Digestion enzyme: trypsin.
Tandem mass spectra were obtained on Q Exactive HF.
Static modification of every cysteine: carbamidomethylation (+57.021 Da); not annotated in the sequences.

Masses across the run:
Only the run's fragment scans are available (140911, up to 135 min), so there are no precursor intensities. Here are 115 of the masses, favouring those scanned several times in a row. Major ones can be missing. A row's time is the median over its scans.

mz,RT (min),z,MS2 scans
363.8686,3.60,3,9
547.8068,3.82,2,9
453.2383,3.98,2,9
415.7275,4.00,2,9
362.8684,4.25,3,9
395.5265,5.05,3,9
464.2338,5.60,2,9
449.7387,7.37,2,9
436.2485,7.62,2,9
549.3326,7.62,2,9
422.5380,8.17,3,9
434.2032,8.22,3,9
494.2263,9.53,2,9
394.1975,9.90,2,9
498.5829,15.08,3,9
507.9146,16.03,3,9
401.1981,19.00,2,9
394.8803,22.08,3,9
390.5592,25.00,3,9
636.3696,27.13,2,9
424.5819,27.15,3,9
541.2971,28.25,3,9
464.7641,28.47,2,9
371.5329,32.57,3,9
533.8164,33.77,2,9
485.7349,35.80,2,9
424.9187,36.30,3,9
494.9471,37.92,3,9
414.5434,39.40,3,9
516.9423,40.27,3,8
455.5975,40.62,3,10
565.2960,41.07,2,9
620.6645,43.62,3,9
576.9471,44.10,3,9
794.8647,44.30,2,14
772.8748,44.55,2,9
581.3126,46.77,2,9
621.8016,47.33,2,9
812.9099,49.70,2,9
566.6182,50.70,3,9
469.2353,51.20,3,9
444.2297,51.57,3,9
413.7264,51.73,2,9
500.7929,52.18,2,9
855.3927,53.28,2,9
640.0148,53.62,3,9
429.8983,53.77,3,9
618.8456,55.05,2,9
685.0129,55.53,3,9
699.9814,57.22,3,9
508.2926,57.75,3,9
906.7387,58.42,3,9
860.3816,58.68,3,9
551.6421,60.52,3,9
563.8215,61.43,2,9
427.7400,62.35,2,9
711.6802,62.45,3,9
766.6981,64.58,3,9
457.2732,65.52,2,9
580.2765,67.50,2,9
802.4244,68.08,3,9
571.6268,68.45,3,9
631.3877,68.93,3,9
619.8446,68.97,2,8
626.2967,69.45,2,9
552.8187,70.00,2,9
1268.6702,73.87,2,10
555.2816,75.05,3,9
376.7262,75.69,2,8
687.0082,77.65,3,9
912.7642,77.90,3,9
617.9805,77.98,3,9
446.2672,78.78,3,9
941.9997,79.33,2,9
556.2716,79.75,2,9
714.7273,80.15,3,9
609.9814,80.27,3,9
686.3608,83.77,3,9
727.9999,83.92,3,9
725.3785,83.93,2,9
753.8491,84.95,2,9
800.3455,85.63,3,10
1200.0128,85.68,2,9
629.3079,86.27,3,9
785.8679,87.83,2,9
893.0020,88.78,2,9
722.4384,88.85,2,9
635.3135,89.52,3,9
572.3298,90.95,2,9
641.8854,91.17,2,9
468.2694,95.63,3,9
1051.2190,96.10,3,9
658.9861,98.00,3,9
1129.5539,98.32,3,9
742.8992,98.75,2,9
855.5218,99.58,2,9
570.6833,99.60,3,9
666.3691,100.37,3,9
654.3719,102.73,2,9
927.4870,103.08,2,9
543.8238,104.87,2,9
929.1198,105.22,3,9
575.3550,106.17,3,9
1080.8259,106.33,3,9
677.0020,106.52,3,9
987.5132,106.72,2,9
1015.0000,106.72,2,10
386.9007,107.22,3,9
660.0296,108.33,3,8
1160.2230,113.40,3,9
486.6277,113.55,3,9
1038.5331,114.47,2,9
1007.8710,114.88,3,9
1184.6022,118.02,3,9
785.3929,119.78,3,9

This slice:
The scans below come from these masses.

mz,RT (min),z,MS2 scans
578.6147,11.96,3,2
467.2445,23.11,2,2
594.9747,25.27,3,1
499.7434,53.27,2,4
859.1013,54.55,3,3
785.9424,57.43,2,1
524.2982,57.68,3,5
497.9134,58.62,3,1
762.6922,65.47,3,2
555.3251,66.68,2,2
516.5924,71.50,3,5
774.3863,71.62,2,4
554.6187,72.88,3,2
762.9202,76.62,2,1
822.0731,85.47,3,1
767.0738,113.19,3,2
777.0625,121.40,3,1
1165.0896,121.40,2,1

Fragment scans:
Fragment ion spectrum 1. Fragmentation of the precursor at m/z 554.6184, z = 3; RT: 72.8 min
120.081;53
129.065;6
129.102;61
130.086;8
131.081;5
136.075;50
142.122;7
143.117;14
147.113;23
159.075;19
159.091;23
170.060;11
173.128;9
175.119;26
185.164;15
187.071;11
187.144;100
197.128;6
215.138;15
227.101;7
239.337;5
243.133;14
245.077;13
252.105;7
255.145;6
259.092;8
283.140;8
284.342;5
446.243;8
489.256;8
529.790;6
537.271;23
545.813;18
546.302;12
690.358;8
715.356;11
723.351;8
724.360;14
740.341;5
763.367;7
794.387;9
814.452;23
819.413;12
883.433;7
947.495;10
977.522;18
Peak identities:
129.102 y1-H2O
130.086 y1-NH3
147.113 y1
187.144 a2
197.128 b2-H2O
215.138 b2
446.243 y4
690.358 y6
715.356 b6
724.360 y12(2+)
819.413 y7
947.495 y8
Putative peptide: TIEELEKEMLNGQK
Chance of being right: 0.90

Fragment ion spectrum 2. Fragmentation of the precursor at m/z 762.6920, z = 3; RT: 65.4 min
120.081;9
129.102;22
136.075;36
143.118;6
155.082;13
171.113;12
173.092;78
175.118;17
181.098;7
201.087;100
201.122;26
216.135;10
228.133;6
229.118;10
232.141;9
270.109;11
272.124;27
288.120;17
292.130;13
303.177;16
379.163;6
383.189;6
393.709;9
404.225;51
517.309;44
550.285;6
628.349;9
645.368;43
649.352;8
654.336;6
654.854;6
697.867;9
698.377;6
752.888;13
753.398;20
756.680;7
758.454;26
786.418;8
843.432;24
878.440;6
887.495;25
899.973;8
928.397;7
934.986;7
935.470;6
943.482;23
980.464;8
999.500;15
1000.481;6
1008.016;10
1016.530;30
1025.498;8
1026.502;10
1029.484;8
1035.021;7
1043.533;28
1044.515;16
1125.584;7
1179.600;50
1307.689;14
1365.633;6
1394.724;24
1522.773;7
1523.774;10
Peak identities:
136.075 Imm-Y
175.118 y1
201.122 a2
229.118 b2
393.709 y6(2+)
550.285 y4
649.352 y5
756.680 prec-H2O(3+)
786.418 y6
1029.484 y18(2+)
Putative peptide: EVVAGSHELGQDYDHVMMLR
Chance of being right: 0.90

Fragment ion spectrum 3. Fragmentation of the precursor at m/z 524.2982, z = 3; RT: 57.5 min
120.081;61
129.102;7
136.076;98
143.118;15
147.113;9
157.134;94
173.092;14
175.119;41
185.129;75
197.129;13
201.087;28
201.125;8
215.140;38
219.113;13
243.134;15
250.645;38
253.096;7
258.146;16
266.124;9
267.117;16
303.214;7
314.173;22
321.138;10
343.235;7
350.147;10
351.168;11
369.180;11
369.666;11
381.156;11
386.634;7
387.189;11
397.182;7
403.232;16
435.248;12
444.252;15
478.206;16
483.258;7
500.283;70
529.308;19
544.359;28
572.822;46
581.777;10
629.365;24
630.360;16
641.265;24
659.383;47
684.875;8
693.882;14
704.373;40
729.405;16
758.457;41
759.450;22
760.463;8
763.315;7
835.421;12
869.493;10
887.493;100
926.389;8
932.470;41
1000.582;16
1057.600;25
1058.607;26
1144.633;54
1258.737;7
Peak identities:
129.102 y1-H2O
147.113 y1
157.134 a2
173.092 int. AE-CO
185.129 b2
201.087 int. AE
201.125 int. LS
215.140 int. EL-CO
243.134 int. EL
258.146 int. LSG
303.214 y2
314.173 b3
387.189 int. ELSG
435.248 y7-H2O(2+)
444.252 y7(2+)
529.308 y9(2+)
544.359 y4
572.822 y10(2+)
629.365 y11(2+)
659.383 y5
684.875 y12-H2O(2+)
693.882 y12(2+)
704.373 b13-NH3(2+)
729.405 y13(2+)
758.457 y6
869.493 y7-H2O
887.493 y7
1000.582 y8
1057.600 y9
1058.607 y9 isotope
1144.633 y10
Putative peptide: LAELSGIEVDQIRK
Chance of being right: 0.99
Probably mixed in: YPDHQPMGFPLDR (3+, m/z 524.91): y1 175.119, y3 403.232, y4 500.283, b5 641.265, b8 926.389, y8 932.470

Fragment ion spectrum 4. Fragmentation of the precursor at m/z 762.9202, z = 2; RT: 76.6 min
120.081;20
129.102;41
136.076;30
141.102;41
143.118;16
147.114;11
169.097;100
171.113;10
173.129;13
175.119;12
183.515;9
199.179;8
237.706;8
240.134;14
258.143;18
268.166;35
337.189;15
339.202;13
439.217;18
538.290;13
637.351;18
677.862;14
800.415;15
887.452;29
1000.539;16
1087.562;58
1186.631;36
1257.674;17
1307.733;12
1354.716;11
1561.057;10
Peak identities:
129.102 y1-H2O
136.076 Imm-Y
141.102 int. AP-CO
143.118 a2
147.114 y1
169.097 int. AP
171.113 b2
240.134 int. APA
258.143 y2-H2O
268.166 b3
339.202 b4
439.217 y3
538.290 y4
637.351 y5
677.862 y12(2+)
800.415 y6
887.452 y7
1000.539 y8
1087.562 y9
1186.631 y10
1257.674 y11
1354.716 y12
Putative peptide: VAPAVSISYVVYEK
Chance of being right: 0.99

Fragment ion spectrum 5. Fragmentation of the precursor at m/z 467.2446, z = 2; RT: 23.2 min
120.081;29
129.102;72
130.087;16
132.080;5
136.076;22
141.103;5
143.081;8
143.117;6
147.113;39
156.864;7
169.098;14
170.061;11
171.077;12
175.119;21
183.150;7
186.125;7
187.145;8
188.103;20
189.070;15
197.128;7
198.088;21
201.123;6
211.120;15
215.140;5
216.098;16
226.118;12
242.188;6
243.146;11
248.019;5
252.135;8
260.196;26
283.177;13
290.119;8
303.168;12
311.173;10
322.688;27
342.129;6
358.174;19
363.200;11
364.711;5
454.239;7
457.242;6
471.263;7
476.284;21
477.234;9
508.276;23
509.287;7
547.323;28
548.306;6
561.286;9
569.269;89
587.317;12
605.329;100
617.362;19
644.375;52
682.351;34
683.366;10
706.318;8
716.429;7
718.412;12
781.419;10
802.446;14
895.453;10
Peak identities:
175.119 y1
189.070 b2
290.119 b3
322.688 y6(2+)
363.200 y3
476.284 y4
547.323 y5
644.375 y6
802.446 y8
Putative peptide: MGTPALTSR
Chance of being right: 0.98
Probably mixed in: ARPEDIVNKDLK (3+, m/z 466.60): y1 147.113, y2 260.196, b4 454.239, b5 569.269, y5 617.362, b6 682.351, y6 716.429, b7 781.419

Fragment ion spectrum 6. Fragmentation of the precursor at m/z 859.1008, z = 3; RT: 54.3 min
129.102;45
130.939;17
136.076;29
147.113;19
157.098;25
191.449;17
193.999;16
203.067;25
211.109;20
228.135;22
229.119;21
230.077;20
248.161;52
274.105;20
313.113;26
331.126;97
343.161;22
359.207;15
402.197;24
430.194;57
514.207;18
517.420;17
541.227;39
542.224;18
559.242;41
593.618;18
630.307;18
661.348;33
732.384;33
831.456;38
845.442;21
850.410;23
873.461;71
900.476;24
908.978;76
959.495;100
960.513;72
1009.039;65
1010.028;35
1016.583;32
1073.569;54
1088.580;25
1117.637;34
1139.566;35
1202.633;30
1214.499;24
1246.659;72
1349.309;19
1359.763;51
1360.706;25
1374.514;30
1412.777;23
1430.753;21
Peak identities:
129.102 y1-H2O
147.113 y1
157.098 int. GV
203.067 b2
211.109 int. VE-H2O
228.135 int. NL
229.119 int. VE
248.161 y2
274.105 b3
313.113 b4-H2O
331.126 b4
343.161 int. DAGV
402.197 a5
430.194 b5
541.227 b6-H2O
559.242 b6
661.348 y6
732.384 y7
831.456 y8
873.461 y18(2+)
900.476 y19-NH3(2+)
908.978 y19(2+)
1016.583 y10
1117.637 y11
1246.659 y12
1359.763 y13
1412.777 y14-H2O
Putative peptide: SDAGVEVVAGGSNAIETGKVAGNLETK picked at isotope +2
Chance of being right: 0.60
Runners-up: SDAGVEVVAGGSN[Deamidated]AIETGKVAGNLETK picked at isotope +1, 0.25

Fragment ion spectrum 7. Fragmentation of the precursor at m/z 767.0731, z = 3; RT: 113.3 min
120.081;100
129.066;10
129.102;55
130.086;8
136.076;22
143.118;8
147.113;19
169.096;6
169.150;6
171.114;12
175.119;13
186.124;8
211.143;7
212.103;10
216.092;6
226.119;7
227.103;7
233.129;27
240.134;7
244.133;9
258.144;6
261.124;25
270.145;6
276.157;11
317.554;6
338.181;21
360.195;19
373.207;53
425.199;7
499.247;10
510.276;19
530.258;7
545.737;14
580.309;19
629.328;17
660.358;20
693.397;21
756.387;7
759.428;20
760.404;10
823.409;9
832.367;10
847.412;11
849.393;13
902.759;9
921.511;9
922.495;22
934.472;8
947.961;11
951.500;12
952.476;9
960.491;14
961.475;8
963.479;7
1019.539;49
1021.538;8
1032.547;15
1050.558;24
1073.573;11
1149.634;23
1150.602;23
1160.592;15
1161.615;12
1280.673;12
Peak identities:
120.081 Imm-F
129.102 y1-H2O
130.086 y1-NH3
136.076 Imm-Y
143.118 a2
147.113 y1
171.114 b2
227.103 int. PE
233.129 int. PY-CO
258.144 y2-H2O
261.124 int. PY
276.157 y2
360.195 int. PYV
373.207 y3
510.276 y9(2+)
660.358 y6
759.428 y7
823.409 b8
922.495 y8
934.472 b9-NH3
951.500 b9
1019.539 y9
1032.547 b10-H2O
1050.558 b10
1149.634 b11
1150.602 y10
1280.673 b12
Putative peptide: LGFGSFVDKVVMPYVSTVPEK
Chance of being right: 0.99

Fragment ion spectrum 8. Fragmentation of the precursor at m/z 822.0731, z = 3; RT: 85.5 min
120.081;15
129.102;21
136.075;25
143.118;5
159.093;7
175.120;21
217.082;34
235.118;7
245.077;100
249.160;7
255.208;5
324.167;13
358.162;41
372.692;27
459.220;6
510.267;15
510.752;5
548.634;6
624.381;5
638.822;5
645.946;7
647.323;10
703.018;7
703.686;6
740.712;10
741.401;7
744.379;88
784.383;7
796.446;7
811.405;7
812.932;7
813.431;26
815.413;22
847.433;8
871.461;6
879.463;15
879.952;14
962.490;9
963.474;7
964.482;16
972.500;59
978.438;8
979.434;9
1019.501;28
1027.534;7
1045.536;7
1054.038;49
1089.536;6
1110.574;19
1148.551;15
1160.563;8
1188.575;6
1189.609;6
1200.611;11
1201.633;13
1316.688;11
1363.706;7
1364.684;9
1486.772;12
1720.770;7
Peak identities:
120.081 Imm-F
136.075 Imm-Y
159.093 Imm-W
175.120 y1
217.082 a2
235.118 int. PH
245.077 b2
324.167 y5(2+)
358.162 b3
372.692 y6(2+)
510.267 y4
647.323 y5
703.018 y17(3+)
744.379 y6
812.932 y14-H2O(2+)
813.431 y14-NH3(2+)
815.413 y7
879.463 y15(2+)
962.490 y8
972.500 y16(2+)
1019.501 y9
1054.038 y17(2+)
1110.574 y18(2+)
1148.551 y10
1160.563 b9
Putative peptide: DELYWDKPIREGFAPHTAYR
Chance of being right: 0.99

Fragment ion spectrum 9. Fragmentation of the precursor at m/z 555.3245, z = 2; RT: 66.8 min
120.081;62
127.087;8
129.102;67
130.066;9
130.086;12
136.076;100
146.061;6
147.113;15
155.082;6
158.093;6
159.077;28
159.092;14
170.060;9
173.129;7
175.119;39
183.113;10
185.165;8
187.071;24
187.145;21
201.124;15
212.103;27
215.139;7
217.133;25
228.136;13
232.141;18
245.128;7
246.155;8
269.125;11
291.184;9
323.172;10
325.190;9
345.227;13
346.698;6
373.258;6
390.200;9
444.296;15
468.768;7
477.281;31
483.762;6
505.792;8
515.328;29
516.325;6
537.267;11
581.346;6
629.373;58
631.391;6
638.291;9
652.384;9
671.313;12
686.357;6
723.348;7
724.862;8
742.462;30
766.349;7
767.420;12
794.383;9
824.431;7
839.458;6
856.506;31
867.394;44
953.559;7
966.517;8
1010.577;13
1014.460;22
Peak identities:
129.102 a2
158.093 y1-NH3
175.119 y1
232.141 y2
269.125 int. GPN
325.190 int. PNL
345.227 y3
468.768 y9-NH3(2+)
477.281 y9(2+)
505.792 y10(2+)
515.328 y5
629.373 y6
742.462 y7
839.458 y8-NH3
856.506 y8
953.559 y9
1010.577 y10
Putative peptide: VGPNLNGLIGR
Chance of being right: 0.99

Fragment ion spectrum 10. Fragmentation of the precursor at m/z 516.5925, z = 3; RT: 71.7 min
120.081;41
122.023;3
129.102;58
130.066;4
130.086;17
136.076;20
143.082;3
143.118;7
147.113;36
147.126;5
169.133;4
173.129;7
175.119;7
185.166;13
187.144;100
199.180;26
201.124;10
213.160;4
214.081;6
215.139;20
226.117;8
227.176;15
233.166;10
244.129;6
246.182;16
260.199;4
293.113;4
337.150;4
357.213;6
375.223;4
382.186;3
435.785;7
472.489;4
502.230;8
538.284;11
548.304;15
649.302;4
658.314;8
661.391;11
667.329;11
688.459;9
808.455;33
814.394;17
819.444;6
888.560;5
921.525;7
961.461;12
Peak identities:
120.081 Imm-F
129.102 y1-H2O
130.086 y1-NH3
136.076 Imm-Y
147.113 y1
187.144 a2
215.139 b2
244.129 int. DK
246.182 y2
293.113 int. EY
357.213 y3-H2O
375.223 y3
538.284 y4
658.314 y10-H2O(2+)
667.329 y5
814.394 y6
961.461 y7
Putative peptide: TLEDKFFEYEVK
Chance of being right: 0.99

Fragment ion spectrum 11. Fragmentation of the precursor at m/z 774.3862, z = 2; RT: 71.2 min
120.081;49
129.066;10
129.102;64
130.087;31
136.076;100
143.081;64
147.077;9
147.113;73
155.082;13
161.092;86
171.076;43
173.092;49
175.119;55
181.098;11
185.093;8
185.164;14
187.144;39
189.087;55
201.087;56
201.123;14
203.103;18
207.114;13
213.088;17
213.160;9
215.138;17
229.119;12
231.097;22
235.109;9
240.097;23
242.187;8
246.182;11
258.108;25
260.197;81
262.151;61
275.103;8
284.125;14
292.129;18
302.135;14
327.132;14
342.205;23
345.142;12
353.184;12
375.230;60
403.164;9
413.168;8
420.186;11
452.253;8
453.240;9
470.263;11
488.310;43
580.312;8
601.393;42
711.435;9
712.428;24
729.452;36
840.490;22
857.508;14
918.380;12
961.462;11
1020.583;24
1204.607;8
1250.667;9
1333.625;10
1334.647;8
The same neutral mass as scan 10, at another charge and at about the same time. Shared peaks include that scan's b2, y1, y2, y3 and y7.
Peak identities:
120.081 Imm-F
129.102 y1-H2O
130.087 y1-NH3
136.076 Imm-Y
147.113 y1
187.144 a2
215.138 b2
246.182 y2
375.230 y3
961.462 y7
1204.607 y9
1333.625 y10
Putative peptide: TLEDKFFEYEVK
Chance of being right: 0.98

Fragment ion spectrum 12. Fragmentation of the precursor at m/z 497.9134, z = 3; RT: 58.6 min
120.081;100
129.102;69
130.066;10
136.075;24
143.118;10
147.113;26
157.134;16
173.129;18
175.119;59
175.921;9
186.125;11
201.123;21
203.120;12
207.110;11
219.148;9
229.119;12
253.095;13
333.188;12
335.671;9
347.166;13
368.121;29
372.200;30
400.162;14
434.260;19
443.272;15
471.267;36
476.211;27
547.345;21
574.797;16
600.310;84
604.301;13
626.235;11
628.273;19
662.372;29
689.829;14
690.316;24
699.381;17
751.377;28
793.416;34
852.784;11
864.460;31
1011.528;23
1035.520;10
Peak identities:
120.081 Imm-F
175.119 y1
201.123 a2
229.119 b2
347.166 y3
368.121 int. DDH
400.162 int. DHF
476.211 y4
574.797 y9(2+)
604.301 y5
628.273 b5
689.829 y11(2+)
751.377 y6
864.460 y7
1011.528 y8
Putative peptide: IDDHFLFKEGDR
Chance of being right: 0.99

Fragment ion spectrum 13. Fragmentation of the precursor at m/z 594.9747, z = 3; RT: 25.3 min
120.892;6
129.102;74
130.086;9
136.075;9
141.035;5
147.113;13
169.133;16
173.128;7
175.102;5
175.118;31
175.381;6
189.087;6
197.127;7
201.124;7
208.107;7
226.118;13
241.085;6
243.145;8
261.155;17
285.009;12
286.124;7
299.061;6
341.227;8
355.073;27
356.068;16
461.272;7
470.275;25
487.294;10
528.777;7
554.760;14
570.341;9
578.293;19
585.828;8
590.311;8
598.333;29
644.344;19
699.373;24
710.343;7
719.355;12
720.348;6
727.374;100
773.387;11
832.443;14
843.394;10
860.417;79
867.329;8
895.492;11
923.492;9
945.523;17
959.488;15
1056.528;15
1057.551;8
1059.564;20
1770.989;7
Peak identities:
169.133 int. PV-CO
175.118 y1
197.127 int. PV
341.227 b3
470.275 b4
528.777 y10(2+)
598.333 b5
644.344 y6
699.373 a6
710.343 b6-NH3
727.374 b6
773.387 y7
843.394 y8-NH3
860.417 y8
895.492 a8
923.492 b8
959.488 y9
1056.528 y10
Putative peptide: RLAEQEPVSENANGLR
Chance of being right: 0.99

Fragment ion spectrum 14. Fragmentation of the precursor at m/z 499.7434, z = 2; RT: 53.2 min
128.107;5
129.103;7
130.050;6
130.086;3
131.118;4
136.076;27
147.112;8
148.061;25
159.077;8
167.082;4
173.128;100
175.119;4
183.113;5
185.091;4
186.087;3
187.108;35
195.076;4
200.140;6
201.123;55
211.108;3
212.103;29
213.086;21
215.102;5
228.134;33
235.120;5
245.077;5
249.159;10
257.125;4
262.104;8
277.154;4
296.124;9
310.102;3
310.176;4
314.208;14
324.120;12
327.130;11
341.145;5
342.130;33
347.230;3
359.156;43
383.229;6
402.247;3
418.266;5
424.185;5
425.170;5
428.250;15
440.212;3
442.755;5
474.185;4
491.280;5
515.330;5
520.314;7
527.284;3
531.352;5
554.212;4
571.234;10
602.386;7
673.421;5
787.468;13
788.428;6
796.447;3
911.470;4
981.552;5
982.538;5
Peak identities:
130.050 y1-H2O
148.061 y1
173.128 a2
183.113 b2-H2O
185.091 int. PD-CO
200.140 int. LN-CO
201.123 b2
212.103 int. NP
213.086 int. PD
228.134 int. LN
245.077 y2-NH3
262.104 y2
314.208 b3
327.130 int. NPD
341.145 y3-H2O
342.130 y3-NH3
359.156 y3
424.185 int. NPDP
428.250 b4
440.212 int. LNPD
474.185 y4
554.212 y5-NH3
571.234 y5
Putative peptide: SILNPDPNE
Chance of being right: 0.99

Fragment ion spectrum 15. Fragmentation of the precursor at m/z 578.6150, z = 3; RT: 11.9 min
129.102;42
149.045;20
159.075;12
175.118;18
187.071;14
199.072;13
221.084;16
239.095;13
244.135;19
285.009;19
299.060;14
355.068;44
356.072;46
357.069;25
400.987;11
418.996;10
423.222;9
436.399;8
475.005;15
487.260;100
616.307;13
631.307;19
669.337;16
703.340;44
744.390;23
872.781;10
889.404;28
Peak identities:
159.075 int. TG
175.118 y1
187.071 int. GE
244.135 y4(2+)
423.222 b8(2+)
487.260 y4
616.307 y5
631.307 b6
703.340 y6
744.390 b7
889.404 y8
Putative peptide: KVDNSSLTGESEPQSR
Chance of being right: 0.90

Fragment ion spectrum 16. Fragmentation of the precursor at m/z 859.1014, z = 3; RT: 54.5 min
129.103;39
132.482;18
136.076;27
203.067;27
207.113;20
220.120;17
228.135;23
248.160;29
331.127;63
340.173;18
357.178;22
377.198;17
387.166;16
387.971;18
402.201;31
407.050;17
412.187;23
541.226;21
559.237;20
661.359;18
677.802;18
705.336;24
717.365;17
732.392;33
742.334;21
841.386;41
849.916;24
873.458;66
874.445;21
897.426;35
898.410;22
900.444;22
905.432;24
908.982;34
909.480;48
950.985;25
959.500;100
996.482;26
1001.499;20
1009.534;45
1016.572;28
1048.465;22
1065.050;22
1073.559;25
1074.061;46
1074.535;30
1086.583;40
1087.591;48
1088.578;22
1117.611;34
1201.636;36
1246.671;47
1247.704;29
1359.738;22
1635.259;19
Peak identities:
129.103 y1-H2O
203.067 b2
228.135 int. AGV
248.160 y2
331.127 b4
357.178 int. NLE
377.198 y3
412.187 b5-H2O
541.226 b6-H2O
559.237 b6
661.359 y6
732.392 y7
900.444 y19-H2O(2+)
909.480 y19(2+)
1016.572 y10
1117.611 y11
1246.671 y12
1359.738 y13
Putative peptide: SDAGVEVVAGGSN[Deamidated]AIETGKVAGNLETK picked at isotope +1
Chance of being right: 0.65
Runners-up: SDAGVEVVAGGSNAIETGKVAGNLETK picked at isotope +2, 0.25

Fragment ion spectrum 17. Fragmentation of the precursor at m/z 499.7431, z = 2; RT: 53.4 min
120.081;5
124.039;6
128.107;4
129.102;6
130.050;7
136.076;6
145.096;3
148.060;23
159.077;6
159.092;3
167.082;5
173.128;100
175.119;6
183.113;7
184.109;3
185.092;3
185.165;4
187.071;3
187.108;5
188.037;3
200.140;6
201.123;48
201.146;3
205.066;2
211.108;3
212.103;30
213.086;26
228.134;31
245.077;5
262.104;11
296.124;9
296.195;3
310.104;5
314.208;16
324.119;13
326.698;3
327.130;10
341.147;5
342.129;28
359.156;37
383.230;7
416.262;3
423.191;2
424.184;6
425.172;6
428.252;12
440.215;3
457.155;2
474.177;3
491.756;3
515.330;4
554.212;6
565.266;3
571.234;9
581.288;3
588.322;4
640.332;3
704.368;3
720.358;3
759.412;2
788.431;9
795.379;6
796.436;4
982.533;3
The same precursor as scan 14 and at about the same time. Recurring here: that scan's b2, b3, b4, y1, y2, y3 and y5.
Peak identities:
130.050 y1-H2O
148.060 y1
173.128 a2
183.113 b2-H2O
184.109 int. NP-CO
185.092 int. PD-CO
200.140 int. LN-CO
201.123 b2
212.103 int. NP
213.086 int. PD
228.134 int. LN
245.077 y2-NH3
262.104 y2
296.195 b3-H2O
314.208 b3
327.130 int. NPD
341.147 y3-H2O
342.129 y3-NH3
359.156 y3
424.184 int. NPDP
428.252 b4
440.215 int. LNPD
457.155 y4-NH3
554.212 y5-NH3
571.234 y5
640.332 b6
720.358 b7-NH3
Putative peptide: SILNPDPNE
Chance of being right: 0.99

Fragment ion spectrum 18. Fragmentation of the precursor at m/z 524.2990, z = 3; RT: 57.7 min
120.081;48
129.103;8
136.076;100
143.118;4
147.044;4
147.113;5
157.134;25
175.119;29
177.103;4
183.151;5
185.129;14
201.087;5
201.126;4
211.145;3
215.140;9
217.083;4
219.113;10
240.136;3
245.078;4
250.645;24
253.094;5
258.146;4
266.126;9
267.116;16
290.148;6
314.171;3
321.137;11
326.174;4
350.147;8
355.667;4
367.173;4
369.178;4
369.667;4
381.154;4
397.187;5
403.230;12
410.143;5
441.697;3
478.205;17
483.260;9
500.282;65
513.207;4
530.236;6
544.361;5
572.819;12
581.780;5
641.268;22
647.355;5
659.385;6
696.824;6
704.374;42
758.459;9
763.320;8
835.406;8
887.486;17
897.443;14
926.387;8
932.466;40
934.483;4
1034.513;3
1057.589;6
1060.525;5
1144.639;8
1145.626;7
Same precursor as scan 3 and at about the same time. Recurring here: that scan's y1, y4, y5, y6, y7, y9, y10 and y10(2+).
Peak identities:
129.103 y1-H2O
147.113 y1
157.134 a2
185.129 b2
314.171 b3
544.361 y4
572.819 y10(2+)
659.385 y5
704.374 b13-NH3(2+)
758.459 y6
887.486 y7
1057.589 y9
1144.639 y10
Putative peptide: LAELSGIEVDQIRK
Chance of being right: 0.99
Probably mixed in: YPDHQPMGFPLDR (3+, m/z 524.91): y1 175.119, y2 290.148, y3 403.230, y4 500.282, b4 513.207, b5 641.268, y5 647.355, b8 926.387, y8 932.466, y9 1060.525

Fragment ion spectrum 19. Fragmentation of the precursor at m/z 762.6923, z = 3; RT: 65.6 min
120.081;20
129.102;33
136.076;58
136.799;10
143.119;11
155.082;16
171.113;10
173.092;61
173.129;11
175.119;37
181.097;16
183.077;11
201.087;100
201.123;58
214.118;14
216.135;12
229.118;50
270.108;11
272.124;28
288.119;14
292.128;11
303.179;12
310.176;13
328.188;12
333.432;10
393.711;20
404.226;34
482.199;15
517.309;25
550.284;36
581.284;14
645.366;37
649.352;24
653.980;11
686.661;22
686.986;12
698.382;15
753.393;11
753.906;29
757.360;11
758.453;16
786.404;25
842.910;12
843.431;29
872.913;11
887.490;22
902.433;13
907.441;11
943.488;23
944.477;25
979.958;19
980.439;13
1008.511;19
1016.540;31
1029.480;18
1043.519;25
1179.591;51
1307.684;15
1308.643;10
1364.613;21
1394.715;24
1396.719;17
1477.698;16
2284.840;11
The same precursor as scan 2 and at about the same time. Recurring here: scan 2's b2, y1, y4, y5, y6, y6(2+) and y18(2+).
Peak identities:
136.076 Imm-Y
175.119 y1
201.123 a2
229.118 b2
310.176 b3-H2O
328.188 b3
393.711 y6(2+)
550.284 y4
649.352 y5
686.661 y18(3+)
786.404 y6
979.958 y17(2+)
1029.480 y18(2+)
1364.613 y11
1477.698 y12
Putative peptide: EVVAGSHELGQDYDHVMMLR
Chance of being right: 0.90

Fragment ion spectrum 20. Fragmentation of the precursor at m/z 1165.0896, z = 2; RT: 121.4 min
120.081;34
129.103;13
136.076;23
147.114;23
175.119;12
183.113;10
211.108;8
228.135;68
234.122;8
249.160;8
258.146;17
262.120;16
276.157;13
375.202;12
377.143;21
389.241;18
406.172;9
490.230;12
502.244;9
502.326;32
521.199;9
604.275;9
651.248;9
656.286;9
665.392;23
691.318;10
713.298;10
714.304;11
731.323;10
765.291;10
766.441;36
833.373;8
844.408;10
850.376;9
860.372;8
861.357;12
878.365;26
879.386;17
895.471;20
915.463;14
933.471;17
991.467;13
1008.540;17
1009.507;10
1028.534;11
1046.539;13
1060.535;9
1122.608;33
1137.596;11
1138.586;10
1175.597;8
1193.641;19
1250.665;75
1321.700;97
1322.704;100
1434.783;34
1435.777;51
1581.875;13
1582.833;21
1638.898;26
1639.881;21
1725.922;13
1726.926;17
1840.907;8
Peak identities:
120.081 Imm-F
129.103 y1-H2O
136.076 Imm-Y
147.114 y1
211.108 b2-NH3
228.135 b2
258.146 y2-H2O
262.120 int. NF
276.157 y2
375.202 b3
389.241 y3
406.172 int. NSGF
490.230 b4
502.326 y4
604.275 b5
665.392 y5
691.318 b6
766.441 y6
878.365 b8-NH3
895.471 y7
991.467 b9-NH3
1122.608 y9
1193.641 y10
1250.665 y11
1321.700 y12
1322.704 y12 isotope
1434.783 y13
1435.777 y13 isotope
1581.875 y14
1638.898 y15
1725.922 y16
1726.926 y16 isotope
Putative peptide: INFDNSGFIAGANIETYLLEK
Chance of being right: 0.99

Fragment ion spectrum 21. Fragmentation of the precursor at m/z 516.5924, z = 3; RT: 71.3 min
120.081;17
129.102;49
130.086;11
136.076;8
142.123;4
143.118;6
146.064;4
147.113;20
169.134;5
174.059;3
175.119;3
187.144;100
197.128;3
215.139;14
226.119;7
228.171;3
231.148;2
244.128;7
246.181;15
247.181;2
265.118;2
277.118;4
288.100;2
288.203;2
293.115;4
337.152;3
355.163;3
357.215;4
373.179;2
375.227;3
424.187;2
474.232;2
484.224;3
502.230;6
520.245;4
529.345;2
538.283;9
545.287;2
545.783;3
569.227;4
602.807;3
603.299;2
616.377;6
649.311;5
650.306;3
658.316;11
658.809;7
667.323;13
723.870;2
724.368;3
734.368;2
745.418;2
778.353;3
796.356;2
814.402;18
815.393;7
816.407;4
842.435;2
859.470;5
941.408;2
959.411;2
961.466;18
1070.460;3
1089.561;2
Same precursor as scan 10 and at about the same time. The peaks in common include scan 10's b2, y1, y2, y3, y4, y5, y6 and y7.
Peak identities:
120.081 Imm-F
129.102 y1-H2O
130.086 y1-NH3
136.076 Imm-Y
147.113 y1
187.144 a2
197.128 b2-H2O
215.139 b2
228.171 y2-H2O
244.128 int. DK
246.181 y2
265.118 int. EY-CO
277.118 int. FE
293.115 int. EY
357.215 y3-H2O
375.227 y3
424.187 int. FFE
538.283 y4
545.287 y8(2+)
569.227 int. FEYE
602.807 y9(2+)
649.311 y5-H2O
650.306 y5-NH3
658.316 y10-H2O(2+)
658.809 y10-NH3(2+)
667.323 y5
723.870 y11(2+)
724.368 y11(2+) isotope
734.368 b6
814.402 y6
961.466 y7
1089.561 y8
Putative peptide: TLEDKFFEYEVK
Chance of being right: 0.99

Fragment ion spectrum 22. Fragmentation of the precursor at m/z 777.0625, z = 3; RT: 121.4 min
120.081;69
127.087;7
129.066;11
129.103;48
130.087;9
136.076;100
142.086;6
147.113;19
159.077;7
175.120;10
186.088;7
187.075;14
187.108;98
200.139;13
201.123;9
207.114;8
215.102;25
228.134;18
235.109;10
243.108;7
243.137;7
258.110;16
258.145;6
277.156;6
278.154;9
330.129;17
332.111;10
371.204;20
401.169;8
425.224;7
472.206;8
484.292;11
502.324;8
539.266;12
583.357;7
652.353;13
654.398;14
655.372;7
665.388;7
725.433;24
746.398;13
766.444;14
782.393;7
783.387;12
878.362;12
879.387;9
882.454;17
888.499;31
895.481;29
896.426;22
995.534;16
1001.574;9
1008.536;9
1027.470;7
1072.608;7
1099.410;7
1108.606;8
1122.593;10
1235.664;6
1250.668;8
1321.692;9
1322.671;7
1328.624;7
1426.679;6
Same neutral mass as scan 20, at another charge and at about the same time. Shared peaks include that scan's y1, y4, y5, y6, y7, y9, y11 and y12.
Peak identities:
120.081 Imm-F
129.103 y1-H2O
130.087 y1-NH3
136.076 Imm-Y
147.113 y1
200.139 a2
228.134 b2
243.108 int. GAN
258.145 y2-H2O
502.324 y4
652.353 y12-H2O(2+)
665.388 y5
766.444 y6
878.362 b8-NH3
895.481 y7
1122.593 y9
1250.668 y11
1321.692 y12
Putative peptide: INFDNSGFIAGANIETYLLEK
Chance of being right: 0.90
Probably mixed in: TDDLLLVMSNLYR (2+, m/z 776.91): y1 175.120, b3 332.111, y6 783.387, y7 882.454, y8 995.534

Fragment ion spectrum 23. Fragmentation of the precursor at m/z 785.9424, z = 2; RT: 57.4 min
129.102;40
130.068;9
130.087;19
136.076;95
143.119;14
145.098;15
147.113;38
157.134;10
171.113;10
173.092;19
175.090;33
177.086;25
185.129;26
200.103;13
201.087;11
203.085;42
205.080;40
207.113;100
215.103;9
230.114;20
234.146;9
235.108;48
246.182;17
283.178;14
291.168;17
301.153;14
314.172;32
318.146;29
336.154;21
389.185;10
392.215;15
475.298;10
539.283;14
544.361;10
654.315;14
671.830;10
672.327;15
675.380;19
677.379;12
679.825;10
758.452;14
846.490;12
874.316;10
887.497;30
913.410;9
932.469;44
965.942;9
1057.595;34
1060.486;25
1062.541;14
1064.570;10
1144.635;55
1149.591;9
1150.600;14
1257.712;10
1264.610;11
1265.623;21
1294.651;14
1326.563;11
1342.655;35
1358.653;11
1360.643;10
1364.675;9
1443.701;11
The same neutral mass as scan 3, at another charge and at about the same time. Recurring here: scan 3's b2, b3, y1, y4, y6, y7, y9 and y10.
Peak identities:
129.102 y1-H2O
130.087 y1-NH3
147.113 y1
157.134 a2
185.129 b2
314.172 b3
544.361 y4
758.452 y6
887.497 y7
1057.595 y9
1144.635 y10
1257.712 y11
Putative peptide: LAELSGIEVDQIRK
Chance of being right: 0.99

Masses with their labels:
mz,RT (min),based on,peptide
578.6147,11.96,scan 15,KVDNSSLTGESEPQSR
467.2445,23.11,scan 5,MGTPALTSR
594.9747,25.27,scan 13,RLAEQEPVSENANGLR
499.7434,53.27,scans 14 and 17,SILNPDPNE
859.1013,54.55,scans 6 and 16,SDAGVEVVAGGSN[Deamidated]AIETGKVAGNLETK picked at isotope +1 (uncertain)
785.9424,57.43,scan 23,LAELSGIEVDQIRK
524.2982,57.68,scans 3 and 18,LAELSGIEVDQIRK
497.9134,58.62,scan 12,IDDHFLFKEGDR
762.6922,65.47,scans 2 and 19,EVVAGSHELGQDYDHVMMLR
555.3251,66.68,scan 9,VGPNLNGLIGR
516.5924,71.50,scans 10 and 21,TLEDKFFEYEVK
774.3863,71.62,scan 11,TLEDKFFEYEVK
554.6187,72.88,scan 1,TIEELEKEMLNGQK
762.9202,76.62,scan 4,VAPAVSISYVVYEK
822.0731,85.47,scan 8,DELYWDKPIREGFAPHTAYR
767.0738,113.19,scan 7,LGFGSFVDKVVMPYVSTVPEK
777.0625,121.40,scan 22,INFDNSGFIAGANIETYLLEK
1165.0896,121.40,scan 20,INFDNSGFIAGANIETYLLEK